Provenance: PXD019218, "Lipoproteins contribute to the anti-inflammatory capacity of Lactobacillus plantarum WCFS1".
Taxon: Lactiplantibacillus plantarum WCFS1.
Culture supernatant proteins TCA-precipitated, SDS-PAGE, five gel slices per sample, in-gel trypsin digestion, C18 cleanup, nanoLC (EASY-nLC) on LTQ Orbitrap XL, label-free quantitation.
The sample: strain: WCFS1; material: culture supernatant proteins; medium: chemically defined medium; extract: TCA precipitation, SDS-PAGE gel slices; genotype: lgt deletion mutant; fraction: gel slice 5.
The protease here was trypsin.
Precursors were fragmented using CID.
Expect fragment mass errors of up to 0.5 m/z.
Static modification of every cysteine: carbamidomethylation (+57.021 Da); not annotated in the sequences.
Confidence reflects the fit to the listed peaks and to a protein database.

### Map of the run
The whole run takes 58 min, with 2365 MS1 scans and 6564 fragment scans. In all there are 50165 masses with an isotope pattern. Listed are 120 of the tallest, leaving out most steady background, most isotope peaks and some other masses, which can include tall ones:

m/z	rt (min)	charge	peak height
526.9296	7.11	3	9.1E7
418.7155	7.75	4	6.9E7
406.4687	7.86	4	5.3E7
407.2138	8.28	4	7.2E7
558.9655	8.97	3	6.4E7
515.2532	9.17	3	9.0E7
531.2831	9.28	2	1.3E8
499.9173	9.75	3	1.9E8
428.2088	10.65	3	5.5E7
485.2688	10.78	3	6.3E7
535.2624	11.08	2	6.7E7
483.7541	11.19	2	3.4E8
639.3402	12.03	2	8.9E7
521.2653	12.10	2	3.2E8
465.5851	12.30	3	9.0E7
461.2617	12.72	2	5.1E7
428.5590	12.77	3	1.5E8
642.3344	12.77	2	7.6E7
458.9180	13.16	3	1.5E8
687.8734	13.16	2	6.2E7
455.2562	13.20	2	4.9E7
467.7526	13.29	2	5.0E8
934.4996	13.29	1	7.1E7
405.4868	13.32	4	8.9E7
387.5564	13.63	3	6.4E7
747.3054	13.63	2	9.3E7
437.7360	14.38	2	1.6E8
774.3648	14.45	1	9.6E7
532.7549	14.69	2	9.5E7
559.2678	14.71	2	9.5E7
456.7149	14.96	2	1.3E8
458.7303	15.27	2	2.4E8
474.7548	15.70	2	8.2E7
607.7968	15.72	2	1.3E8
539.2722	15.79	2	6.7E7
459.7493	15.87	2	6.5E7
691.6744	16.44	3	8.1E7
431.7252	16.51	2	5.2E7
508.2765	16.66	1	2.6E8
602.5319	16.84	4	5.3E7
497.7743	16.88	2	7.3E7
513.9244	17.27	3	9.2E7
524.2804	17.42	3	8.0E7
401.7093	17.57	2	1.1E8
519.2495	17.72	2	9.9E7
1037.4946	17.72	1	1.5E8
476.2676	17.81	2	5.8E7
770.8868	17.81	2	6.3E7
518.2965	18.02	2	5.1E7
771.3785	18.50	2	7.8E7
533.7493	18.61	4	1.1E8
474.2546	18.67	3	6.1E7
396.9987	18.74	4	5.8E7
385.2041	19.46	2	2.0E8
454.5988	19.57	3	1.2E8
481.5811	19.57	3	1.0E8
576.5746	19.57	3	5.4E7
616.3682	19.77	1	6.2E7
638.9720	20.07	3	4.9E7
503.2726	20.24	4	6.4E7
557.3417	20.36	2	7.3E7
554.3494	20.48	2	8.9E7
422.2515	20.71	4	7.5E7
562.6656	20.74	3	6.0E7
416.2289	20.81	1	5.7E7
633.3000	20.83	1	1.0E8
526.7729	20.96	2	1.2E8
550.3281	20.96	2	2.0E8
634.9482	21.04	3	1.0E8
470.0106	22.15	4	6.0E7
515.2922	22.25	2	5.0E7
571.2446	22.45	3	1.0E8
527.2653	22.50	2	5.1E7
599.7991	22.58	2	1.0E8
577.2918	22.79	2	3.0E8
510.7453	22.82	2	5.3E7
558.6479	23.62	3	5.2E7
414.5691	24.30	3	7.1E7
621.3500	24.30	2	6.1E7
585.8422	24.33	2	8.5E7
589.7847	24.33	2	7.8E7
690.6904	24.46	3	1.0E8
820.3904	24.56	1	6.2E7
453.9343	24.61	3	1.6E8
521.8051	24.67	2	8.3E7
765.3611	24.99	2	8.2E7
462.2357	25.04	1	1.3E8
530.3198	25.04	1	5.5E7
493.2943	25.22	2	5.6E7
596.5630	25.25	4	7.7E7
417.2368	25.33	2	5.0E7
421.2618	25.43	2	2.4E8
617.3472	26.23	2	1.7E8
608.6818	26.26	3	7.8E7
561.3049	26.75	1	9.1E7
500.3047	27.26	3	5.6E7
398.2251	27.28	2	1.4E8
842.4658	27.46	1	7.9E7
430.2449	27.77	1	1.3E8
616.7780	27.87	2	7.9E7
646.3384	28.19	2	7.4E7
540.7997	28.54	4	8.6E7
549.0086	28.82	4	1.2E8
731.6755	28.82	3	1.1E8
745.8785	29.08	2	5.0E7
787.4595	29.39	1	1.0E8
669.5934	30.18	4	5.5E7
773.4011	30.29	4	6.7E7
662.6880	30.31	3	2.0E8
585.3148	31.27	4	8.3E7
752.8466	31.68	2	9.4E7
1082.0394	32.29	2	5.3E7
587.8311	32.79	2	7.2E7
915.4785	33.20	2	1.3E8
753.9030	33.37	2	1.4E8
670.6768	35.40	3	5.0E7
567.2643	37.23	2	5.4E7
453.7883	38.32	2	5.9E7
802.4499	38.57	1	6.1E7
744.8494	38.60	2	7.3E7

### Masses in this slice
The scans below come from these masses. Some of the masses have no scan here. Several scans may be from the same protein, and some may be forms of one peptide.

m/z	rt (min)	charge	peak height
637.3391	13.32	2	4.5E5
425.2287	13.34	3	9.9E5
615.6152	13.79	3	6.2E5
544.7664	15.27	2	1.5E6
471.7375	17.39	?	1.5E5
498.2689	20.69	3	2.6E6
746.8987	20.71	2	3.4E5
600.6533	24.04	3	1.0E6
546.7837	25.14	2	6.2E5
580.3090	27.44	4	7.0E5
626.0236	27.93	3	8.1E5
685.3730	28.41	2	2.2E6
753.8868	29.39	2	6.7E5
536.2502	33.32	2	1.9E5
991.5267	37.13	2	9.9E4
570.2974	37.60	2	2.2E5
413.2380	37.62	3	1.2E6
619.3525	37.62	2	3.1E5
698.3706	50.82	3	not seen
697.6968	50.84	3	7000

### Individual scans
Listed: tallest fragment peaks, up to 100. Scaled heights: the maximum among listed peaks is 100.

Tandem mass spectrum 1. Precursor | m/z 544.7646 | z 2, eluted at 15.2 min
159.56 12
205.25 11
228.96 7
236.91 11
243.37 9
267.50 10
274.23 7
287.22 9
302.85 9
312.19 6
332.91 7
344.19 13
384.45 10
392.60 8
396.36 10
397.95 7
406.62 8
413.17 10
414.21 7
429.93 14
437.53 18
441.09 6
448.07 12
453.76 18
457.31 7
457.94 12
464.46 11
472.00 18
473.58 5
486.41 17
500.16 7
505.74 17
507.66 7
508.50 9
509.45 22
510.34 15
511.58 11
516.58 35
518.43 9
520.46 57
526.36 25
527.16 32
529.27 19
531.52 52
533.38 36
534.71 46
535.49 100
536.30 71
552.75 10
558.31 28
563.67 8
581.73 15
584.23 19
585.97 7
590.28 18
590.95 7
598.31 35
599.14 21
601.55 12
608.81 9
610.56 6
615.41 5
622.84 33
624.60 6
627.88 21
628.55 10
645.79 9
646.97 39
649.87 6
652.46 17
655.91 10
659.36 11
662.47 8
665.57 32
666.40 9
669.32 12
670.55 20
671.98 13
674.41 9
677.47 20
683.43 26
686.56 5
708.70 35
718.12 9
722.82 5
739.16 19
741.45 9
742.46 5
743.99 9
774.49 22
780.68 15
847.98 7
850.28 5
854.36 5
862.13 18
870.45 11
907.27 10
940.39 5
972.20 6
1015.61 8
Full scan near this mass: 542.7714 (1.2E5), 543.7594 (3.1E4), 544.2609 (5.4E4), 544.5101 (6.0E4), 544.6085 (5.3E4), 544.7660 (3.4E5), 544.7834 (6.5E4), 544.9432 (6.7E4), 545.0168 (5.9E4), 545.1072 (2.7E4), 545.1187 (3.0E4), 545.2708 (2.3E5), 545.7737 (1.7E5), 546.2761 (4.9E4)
Annotated peaks: nothing assigned
Top candidate: no reliable match

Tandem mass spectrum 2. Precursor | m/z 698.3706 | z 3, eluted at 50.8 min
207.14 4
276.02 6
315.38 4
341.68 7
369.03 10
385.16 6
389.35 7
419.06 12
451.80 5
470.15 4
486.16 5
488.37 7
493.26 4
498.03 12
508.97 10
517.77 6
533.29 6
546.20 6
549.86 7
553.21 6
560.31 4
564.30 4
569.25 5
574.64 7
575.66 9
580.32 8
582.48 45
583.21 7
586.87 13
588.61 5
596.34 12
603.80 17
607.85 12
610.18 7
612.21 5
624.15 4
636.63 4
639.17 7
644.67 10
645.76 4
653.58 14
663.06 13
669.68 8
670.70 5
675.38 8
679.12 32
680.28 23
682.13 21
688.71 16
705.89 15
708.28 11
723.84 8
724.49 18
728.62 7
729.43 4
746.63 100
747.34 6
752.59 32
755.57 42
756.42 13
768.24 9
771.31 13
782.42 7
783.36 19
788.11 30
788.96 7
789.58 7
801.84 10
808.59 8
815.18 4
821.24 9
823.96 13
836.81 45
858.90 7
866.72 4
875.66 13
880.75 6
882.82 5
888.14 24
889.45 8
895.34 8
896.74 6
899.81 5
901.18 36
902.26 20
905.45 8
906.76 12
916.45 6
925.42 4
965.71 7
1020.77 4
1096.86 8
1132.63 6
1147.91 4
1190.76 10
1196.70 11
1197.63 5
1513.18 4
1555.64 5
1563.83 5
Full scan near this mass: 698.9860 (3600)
Annotated peaks:
* 419.06 = y3
* 582.48 = y4
* 895.34 = y7
* 788.11 = b8
* 1196.70 = b12
* 705.89 = b14 2+
* 755.57 = b15 2+
* 836.81 = b16 2+
* 663.06 = y5-H2O
* 586.87 = y10-H2O 2+
* 771.31 = b8-NH3
* 746.63 = b15-H2O 2+
* 901.18 = b9 or b17 2+
* 788.96 = b8 13C
* 1197.63 = b12 13C
Top candidate: TADQAGMIIPVVITVYEDR at M+2 (0.99)

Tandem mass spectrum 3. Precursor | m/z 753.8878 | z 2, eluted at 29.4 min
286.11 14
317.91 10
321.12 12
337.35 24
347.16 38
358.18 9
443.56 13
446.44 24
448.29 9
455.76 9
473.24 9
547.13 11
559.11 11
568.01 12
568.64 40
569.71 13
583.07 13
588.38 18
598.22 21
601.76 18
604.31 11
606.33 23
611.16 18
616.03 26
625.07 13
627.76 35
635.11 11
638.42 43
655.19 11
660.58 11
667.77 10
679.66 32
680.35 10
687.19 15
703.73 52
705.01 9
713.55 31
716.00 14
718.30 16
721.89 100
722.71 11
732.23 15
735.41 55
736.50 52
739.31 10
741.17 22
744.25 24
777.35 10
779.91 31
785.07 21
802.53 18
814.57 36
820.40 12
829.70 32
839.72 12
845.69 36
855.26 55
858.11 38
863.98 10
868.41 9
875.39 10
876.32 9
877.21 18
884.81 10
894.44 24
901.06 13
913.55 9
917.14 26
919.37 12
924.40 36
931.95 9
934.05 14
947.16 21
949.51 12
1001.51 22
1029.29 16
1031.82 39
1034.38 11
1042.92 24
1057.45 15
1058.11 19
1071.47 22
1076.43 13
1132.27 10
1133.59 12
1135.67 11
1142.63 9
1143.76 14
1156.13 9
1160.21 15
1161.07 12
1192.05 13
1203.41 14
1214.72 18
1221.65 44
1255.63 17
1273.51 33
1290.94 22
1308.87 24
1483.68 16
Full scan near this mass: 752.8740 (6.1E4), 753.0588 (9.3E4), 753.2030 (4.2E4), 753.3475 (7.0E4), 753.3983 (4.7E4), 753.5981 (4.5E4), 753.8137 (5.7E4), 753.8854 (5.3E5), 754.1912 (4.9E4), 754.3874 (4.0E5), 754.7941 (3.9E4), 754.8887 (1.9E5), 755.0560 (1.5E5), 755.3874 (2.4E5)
Annotated peaks:
* 347.16 = y3
* 446.44 = y4
* 568.01 = y9 2+
* 1221.65 = y10
* 703.73 = y12 2+
* 286.11 = b3
* 559.11 = b5
* 820.40 = b7
* 1273.51 = b11
* 1255.63 = b11-H2O
Top candidate: TPSSWM[Oxidation]NQLVISK (0.99)

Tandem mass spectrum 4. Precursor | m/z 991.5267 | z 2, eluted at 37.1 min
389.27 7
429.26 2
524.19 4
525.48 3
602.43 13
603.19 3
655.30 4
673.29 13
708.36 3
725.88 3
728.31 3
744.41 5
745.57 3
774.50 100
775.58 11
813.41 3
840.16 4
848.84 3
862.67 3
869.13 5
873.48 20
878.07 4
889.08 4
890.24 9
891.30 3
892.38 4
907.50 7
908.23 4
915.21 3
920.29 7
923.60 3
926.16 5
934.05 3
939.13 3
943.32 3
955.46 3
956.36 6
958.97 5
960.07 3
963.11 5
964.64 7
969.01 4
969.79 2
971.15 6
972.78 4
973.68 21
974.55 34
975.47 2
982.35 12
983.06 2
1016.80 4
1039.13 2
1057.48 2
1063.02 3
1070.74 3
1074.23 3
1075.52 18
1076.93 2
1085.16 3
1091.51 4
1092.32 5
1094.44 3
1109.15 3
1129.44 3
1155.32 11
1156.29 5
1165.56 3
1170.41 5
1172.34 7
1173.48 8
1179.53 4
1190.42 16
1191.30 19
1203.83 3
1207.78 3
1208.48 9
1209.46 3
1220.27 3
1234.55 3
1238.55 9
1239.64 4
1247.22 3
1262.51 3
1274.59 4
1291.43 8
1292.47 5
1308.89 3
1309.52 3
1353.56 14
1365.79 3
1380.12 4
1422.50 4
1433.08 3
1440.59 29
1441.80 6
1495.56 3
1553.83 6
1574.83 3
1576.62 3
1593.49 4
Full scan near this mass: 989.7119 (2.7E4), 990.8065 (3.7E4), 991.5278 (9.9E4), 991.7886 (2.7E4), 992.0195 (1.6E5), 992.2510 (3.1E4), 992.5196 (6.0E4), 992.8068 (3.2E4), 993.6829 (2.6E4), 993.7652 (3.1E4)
Annotated peaks:
* 389.27 = y3
* 602.43 = y5
* 673.29 = y6
* 774.50 = y7
* 873.48 = y8
* 974.55 = y9
* 1075.52 = y10
* 1238.55 = y11
* 1353.56 = y12
* 1440.59 = y13
* 1553.83 = y14
* 429.26 = b4
* 744.41 = b7
* 907.50 = b8
* 1208.48 = b11
* 1309.52 = b12
* 655.30 = y6-H2O
* 1057.48 = y10-H2O
* 524.19 = b5-H2O
* 890.24 = b8-NH3
* 1091.51 = b10-H2O
* 1190.42 = b11-H2O
* 1191.30 = b11-NH3
* 1576.62 = b15-NH3
* 982.35 = precursor-H2O 2+
* 745.57 = b7 13C
* 775.58 = y7 13C
* 891.30 = b8-NH3 13C
* 975.47 = y9 13C
* 1209.46 = b11 13C
* 1239.64 = y11 13C
Top candidate: LNNSLSDYTTVTANVLTR (0.90)

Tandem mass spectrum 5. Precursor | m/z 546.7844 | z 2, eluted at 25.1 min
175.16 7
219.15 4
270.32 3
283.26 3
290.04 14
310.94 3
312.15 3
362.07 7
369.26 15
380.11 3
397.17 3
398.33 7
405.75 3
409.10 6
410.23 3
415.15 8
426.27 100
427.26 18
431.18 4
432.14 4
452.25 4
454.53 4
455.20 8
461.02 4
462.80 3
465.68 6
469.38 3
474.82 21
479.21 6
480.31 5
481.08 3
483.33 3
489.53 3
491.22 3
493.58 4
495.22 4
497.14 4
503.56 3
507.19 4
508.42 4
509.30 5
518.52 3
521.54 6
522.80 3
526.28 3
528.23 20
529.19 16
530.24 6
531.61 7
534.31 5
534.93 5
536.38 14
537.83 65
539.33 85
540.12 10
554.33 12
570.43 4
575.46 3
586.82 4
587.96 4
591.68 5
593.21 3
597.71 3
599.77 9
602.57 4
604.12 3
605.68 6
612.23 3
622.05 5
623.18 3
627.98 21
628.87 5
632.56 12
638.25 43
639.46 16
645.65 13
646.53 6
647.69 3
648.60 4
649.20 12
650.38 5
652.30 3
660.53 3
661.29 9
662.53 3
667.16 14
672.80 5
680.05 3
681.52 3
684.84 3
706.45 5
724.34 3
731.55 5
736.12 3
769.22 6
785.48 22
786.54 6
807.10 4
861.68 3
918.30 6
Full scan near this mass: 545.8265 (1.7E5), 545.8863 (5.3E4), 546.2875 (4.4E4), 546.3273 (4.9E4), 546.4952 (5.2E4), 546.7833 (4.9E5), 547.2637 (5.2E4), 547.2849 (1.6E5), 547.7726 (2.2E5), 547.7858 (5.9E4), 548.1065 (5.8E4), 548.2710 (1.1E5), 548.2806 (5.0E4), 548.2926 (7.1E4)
Annotated peaks:
* 175.16 = y1
* 312.15 = y2
* 369.26 = y3
* 426.27 = y4
* 539.33 = y5
* 638.25 = y6
* 785.48 = y7
* 474.82 = y8 2+
* 455.20 = b4
* 554.33 = b5
* 724.34 = b7
* 290.04 = b3-H2O
* 706.45 = b7-H2O
* 537.83 = precursor-H2O 2+
* 786.54 = y7 13C
Top candidate: GSYFVLGGHR (0.99)

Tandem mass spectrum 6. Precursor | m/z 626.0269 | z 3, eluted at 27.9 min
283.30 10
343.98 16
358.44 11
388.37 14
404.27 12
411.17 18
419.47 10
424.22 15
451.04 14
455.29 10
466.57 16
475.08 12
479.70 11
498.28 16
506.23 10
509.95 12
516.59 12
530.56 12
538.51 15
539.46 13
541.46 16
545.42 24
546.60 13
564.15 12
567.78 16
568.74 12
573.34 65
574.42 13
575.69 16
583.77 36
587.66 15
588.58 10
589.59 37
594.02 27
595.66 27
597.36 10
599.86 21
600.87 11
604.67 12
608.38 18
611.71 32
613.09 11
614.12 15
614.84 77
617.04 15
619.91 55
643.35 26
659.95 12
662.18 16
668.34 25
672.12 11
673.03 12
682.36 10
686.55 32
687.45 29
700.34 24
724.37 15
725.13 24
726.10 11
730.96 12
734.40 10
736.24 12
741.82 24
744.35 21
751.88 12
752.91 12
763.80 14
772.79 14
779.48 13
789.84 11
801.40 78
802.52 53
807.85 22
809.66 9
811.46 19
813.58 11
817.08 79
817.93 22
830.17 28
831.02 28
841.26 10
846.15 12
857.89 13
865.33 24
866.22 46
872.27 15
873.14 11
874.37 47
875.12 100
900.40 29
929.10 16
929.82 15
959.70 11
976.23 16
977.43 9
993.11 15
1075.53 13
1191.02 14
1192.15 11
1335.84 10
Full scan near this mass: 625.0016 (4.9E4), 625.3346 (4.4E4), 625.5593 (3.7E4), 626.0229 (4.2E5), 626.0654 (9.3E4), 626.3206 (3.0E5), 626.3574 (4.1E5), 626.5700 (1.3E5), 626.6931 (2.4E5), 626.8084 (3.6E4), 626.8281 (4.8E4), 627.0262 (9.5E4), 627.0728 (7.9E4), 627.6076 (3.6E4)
Annotated peaks: nothing assigned
Top candidate: no reliable match

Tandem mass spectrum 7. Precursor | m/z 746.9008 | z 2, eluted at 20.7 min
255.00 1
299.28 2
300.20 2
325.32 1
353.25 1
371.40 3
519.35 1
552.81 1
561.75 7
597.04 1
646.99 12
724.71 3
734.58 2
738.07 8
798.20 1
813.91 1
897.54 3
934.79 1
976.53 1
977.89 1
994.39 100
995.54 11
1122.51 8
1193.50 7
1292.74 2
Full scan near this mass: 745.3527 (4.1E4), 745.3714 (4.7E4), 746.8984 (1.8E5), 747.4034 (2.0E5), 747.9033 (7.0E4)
Annotated peaks:
* 519.35 = y4
* 897.54 = y7
* 994.39 = y8
* 1122.51 = y9
* 561.75 = y9 2+
* 1193.50 = y10
* 646.99 = y11 2+
* 300.20 = b3
* 371.40 = b4
* 976.53 = y8-H2O
* 353.25 = b4-H2O
* 738.07 = precursor-H2O 2+
* 995.54 = y8 13C
Top candidate: TVVAKPYNTWASR (0.99)

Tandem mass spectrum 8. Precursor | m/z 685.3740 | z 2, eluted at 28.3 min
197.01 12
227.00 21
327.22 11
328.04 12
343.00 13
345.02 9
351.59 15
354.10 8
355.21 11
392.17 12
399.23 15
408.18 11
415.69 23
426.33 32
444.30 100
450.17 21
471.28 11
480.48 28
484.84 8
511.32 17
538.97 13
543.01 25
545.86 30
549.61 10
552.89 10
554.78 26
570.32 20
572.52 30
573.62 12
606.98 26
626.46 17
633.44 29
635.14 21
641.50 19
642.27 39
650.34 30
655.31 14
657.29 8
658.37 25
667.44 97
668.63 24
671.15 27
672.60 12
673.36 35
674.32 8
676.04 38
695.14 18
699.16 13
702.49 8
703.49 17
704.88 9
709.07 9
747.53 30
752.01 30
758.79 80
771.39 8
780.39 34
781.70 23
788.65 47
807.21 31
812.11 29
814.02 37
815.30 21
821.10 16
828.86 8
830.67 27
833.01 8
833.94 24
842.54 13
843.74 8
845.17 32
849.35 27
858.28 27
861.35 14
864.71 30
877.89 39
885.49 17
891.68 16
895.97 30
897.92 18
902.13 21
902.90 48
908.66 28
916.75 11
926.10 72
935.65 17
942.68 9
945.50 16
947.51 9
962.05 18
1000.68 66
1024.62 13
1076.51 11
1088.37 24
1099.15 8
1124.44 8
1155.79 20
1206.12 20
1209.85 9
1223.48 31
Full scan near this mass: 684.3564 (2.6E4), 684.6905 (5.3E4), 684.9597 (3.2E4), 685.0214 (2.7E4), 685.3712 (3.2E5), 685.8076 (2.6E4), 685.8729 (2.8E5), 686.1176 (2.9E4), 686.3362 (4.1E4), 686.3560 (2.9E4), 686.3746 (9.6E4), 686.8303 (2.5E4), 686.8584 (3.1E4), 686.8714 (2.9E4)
Annotated peaks:
* 444.30 = y4
* 658.37 = y6
* 771.39 = y7
* 885.49 = y8
* 1000.68 = y9
* 1124.44 = b11
* 1223.48 = b12
* 197.01 = b2-NH3
* 676.04 = precursor-H2O 2+
Top candidate: NVGVDNLDVPTVK (0.99)

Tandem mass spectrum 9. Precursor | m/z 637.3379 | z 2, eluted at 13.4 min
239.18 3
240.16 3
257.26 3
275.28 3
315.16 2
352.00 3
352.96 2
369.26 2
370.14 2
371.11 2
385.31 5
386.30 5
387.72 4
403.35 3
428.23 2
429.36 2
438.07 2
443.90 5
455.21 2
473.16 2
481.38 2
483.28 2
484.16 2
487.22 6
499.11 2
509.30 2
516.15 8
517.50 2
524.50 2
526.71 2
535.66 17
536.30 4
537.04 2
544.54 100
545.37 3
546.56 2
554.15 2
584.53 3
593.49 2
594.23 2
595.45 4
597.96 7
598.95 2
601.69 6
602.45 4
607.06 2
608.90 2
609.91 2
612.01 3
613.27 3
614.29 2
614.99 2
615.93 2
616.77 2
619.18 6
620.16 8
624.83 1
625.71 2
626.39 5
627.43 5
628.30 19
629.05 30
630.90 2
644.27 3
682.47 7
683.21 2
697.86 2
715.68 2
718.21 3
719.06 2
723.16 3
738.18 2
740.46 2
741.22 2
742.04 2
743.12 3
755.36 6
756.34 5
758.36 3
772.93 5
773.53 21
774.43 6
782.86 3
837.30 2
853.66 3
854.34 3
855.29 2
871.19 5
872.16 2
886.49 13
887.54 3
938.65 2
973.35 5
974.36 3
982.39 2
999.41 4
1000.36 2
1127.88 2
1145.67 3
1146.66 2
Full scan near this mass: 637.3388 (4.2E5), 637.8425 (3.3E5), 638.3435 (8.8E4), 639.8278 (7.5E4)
Annotated peaks:
* 516.15 = y4
* 644.27 = y5
* 773.53 = y6
* 886.49 = y7
* 973.35 = y8
* 544.54 = y9 2+
* 758.36 = b7
* 871.19 = b8
* 999.41 = b9
* 755.36 = y6-H2O
* 612.01 = b6-H2O
* 741.22 = b7-NH3
* 535.66 = y9-H2O 2+ or y9-NH3 2+
* 628.30 = precursor-H2O 2+
* 629.05 = precursor-NH3 2+
* 774.43 = y6 13C
* 872.16 = b8 13C
* 887.54 = y7 13C
* 974.36 = y8 13C
* 1000.36 = b9 13C
Top candidate: ADNSLEQIQKK (0.99)

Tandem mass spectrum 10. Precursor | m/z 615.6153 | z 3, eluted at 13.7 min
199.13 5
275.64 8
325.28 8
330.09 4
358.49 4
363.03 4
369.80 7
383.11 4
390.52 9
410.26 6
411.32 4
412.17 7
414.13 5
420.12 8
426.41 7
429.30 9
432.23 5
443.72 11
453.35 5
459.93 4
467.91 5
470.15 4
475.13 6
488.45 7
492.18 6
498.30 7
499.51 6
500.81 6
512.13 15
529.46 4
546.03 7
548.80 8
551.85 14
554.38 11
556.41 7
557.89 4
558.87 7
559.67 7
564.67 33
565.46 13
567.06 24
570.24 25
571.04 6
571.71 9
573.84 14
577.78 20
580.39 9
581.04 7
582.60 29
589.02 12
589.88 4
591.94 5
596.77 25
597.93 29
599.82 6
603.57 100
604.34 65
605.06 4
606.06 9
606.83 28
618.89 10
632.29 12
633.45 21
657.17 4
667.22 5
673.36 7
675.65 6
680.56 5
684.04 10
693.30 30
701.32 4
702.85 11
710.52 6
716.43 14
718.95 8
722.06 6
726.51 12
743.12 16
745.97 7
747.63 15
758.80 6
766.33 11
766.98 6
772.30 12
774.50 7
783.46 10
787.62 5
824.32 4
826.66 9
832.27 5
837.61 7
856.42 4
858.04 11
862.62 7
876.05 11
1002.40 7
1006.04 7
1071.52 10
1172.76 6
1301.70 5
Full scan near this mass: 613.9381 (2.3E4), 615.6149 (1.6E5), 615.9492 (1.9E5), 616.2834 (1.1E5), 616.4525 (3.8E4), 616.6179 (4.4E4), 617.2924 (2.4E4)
Annotated peaks: nothing assigned
Top candidate: unidentified

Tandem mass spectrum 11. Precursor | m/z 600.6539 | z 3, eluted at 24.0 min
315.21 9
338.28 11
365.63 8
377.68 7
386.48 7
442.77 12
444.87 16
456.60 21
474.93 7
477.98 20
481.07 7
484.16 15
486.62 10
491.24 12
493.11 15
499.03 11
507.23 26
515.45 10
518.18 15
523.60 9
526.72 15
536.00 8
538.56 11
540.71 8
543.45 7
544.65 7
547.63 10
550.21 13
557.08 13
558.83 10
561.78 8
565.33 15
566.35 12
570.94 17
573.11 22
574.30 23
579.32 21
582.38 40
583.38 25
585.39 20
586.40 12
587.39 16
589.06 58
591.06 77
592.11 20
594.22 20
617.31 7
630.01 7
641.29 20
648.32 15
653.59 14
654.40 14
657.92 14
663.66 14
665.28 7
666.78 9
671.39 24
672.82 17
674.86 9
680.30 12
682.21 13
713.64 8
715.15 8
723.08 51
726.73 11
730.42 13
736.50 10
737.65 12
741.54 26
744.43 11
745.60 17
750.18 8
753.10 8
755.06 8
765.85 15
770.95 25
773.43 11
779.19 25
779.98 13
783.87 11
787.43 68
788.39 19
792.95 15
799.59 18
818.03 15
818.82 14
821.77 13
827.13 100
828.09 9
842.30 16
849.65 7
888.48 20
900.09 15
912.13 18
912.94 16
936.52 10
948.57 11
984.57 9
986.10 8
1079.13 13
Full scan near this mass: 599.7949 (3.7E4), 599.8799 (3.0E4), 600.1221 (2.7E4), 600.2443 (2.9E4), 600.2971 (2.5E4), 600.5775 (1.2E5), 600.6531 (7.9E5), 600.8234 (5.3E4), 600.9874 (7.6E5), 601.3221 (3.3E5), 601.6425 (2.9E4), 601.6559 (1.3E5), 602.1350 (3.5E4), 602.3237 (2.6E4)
Annotated peaks:
* 730.42 = y6
* 365.63 = y6 2+
* 787.43 = y7
* 888.48 = y8
* 444.87 = y8 2+
* 565.33 = y10 2+
* 338.28 = b3
* 671.39 = b6
* 536.00 = b10 2+
* 770.95 = b14 2+
* 827.13 = b15 2+
* 723.08 = y13-H2O 2+
* 591.06 = b11-H2O 2+
Top candidate: SHLIGYQLTGQNNNIK (0.99)

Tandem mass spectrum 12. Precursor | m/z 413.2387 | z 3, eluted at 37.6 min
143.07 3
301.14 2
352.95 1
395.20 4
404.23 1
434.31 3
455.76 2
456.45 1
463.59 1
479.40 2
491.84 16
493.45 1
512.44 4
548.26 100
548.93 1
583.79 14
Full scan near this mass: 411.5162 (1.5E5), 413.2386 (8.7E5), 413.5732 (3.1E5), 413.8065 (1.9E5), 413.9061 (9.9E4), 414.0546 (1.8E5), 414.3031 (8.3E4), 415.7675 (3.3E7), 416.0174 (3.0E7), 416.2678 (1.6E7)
Annotated peaks:
* 434.31 = y8 2+
* 491.84 = y9 2+
* 548.26 = y10 2+
* 583.79 = y11 2+
* 143.07 = b2
Top candidate: AAIDIFKGFGAK (0.90)

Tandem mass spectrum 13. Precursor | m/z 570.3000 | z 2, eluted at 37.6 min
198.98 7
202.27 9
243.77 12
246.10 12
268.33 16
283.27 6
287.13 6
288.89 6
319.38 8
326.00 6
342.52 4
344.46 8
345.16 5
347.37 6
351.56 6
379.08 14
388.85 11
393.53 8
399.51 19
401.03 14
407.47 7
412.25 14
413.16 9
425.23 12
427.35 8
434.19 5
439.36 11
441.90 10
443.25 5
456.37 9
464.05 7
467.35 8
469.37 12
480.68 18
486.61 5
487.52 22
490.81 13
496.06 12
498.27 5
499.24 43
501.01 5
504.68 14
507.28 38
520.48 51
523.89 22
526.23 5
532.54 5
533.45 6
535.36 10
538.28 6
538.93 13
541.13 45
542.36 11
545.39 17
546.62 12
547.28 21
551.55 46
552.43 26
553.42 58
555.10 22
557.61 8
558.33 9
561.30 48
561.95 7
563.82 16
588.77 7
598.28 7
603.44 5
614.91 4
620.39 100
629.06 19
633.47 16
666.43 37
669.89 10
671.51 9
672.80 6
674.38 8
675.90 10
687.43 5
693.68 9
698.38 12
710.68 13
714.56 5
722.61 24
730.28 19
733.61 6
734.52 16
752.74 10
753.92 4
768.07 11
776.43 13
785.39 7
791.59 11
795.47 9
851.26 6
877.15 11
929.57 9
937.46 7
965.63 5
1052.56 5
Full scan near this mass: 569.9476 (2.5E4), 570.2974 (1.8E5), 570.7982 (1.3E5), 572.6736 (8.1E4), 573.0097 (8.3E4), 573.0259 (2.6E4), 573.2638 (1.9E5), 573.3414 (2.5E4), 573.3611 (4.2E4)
Annotated peaks:
* 246.10 = y2
* 507.28 = y4
* 620.39 = y5
* 733.61 = y6
* 520.48 = b5
* 633.47 = b6
* 965.63 = b9
* 603.44 = y5-NH3
* 561.30 = precursor-H2O 2+
Top candidate: DGAYILNFAR (0.99)

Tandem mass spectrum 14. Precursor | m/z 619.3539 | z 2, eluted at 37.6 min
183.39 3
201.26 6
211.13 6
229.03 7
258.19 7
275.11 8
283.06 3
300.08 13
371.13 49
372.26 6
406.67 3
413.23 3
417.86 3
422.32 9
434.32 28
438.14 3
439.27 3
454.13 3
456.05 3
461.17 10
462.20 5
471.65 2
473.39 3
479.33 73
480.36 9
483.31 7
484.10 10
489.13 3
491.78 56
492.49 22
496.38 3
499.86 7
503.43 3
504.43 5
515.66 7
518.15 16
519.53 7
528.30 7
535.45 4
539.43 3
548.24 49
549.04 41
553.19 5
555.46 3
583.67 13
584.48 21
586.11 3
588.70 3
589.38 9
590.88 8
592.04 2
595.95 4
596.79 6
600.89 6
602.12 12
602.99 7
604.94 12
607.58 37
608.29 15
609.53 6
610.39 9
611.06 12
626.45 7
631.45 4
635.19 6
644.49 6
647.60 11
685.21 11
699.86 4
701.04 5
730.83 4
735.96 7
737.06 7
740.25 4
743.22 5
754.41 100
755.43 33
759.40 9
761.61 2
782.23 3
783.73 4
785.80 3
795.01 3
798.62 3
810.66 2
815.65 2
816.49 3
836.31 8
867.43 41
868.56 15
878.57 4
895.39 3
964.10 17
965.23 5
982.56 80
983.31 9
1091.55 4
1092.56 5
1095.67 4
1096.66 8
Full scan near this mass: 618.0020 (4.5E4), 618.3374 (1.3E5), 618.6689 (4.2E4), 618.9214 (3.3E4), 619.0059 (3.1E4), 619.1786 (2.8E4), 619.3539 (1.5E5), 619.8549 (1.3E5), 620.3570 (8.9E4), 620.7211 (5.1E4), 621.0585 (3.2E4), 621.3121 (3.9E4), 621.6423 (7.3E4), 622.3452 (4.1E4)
Same neutral mass as scan 12, in a different charge state and at about the same time. Recurring here: scan 12's y8 2+, y9 2+ and y10 2+.
Annotated peaks:
* 275.11 = y3
* 422.32 = y4
* 479.33 = y5
* 607.58 = y6
* 754.41 = y7
* 867.43 = y8
* 434.32 = y8 2+
* 982.56 = y9
* 491.78 = y9 2+
* 1095.67 = y10
* 548.24 = y10 2+
* 371.13 = b4
* 484.10 = b5
* 631.45 = b6
* 759.40 = b7
* 816.49 = b8
* 1091.55 = b11
* 258.19 = y3-NH3
* 461.17 = y5-H2O
* 589.38 = y6-H2O
* 610.39 = precursor-H2O 2+
* 372.26 = b4 13C
* 480.36 = y5 13C
* 755.43 = y7 13C
* 868.56 = y8 13C
Top candidate: AAIDIFKGFGAK (0.99)

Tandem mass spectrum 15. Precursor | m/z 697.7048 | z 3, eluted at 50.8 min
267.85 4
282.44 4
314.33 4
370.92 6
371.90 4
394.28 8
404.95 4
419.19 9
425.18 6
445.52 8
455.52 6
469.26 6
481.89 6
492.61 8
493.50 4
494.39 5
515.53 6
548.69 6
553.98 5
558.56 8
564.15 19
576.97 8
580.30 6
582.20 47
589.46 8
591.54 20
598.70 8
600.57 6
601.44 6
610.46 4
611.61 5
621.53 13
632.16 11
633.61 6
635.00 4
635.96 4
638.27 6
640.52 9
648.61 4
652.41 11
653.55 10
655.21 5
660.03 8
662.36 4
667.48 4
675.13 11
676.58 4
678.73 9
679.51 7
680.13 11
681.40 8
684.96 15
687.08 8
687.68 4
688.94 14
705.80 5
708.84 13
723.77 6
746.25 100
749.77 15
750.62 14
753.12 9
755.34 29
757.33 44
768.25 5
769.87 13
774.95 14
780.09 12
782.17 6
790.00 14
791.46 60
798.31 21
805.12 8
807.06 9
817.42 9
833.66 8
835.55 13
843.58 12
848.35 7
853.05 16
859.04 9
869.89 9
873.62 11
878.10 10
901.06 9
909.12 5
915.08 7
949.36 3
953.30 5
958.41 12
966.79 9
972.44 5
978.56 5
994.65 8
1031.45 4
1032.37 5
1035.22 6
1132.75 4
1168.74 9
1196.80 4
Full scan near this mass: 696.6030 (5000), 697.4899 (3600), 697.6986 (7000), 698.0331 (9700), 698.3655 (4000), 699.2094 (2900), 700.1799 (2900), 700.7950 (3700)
Annotated peaks:
* 419.19 = y3
* 582.20 = y4
* 681.40 = y5
* 994.65 = y8
* 652.41 = y11 2+
* 708.84 = y12 2+
* 675.13 = b7
* 598.70 = b12 2+
* 755.34 = b15 2+
* 564.15 = y4-H2O
* 746.25 = b15-H2O 2+
Top candidate: TADQAGMIIPVVITVYEDR (0.90)

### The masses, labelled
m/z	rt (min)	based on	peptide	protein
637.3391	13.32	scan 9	ADNSLEQIQKK	glnPH2
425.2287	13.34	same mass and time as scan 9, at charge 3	ADNSLEQIQKK	glnPH2
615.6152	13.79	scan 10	not assigned	-
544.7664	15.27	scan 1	not assigned	-
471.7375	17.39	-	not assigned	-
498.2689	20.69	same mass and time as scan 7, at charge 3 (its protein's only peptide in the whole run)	TVVAKPYNTWASR	Uncharacterized protein (A0A0M5IVC0) (rests on one peptide)
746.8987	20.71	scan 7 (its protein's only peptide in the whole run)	TVVAKPYNTWASR	Uncharacterized protein (A0A0M5IVC0) (rests on one peptide)
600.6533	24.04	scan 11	SHLIGYQLTGQNNNIK	DNA entry nuclease (F9ULS5)
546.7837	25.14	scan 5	GSYFVLGGHR	sip2
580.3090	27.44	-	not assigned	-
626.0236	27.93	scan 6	not assigned	-
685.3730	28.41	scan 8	NVGVDNLDVPTVK	ldhD
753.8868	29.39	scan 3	TPSSWM[Oxidation]NQLVISK	mreC
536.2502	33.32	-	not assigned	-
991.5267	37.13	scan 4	LNNSLSDYTTVTANVLTR	mreC
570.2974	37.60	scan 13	DGAYILNFAR	ldhD
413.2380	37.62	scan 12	AAIDIFKGFGAK	ldhD
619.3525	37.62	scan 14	AAIDIFKGFGAK	ldhD
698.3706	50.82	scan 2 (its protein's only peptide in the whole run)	TADQAGMIIPVVITVYEDR at M+2	rplK (rests on one peptide)
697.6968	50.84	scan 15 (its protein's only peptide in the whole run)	TADQAGMIIPVVITVYEDR	rplK (rests on one peptide)

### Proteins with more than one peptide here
- Scans 3 and 4: 2 peptides of Cell shape-determining protein MreC (mreC, F9UQM5). These scans cover residues 112-142 of its 281 residues.
- Scans 8, 12, 13 and 14: 3 peptides of D-lactate dehydrogenase (ldhD, Q88VJ2). These scans cover residues 77-89, 159-170 and 226-235 of its 332 residues.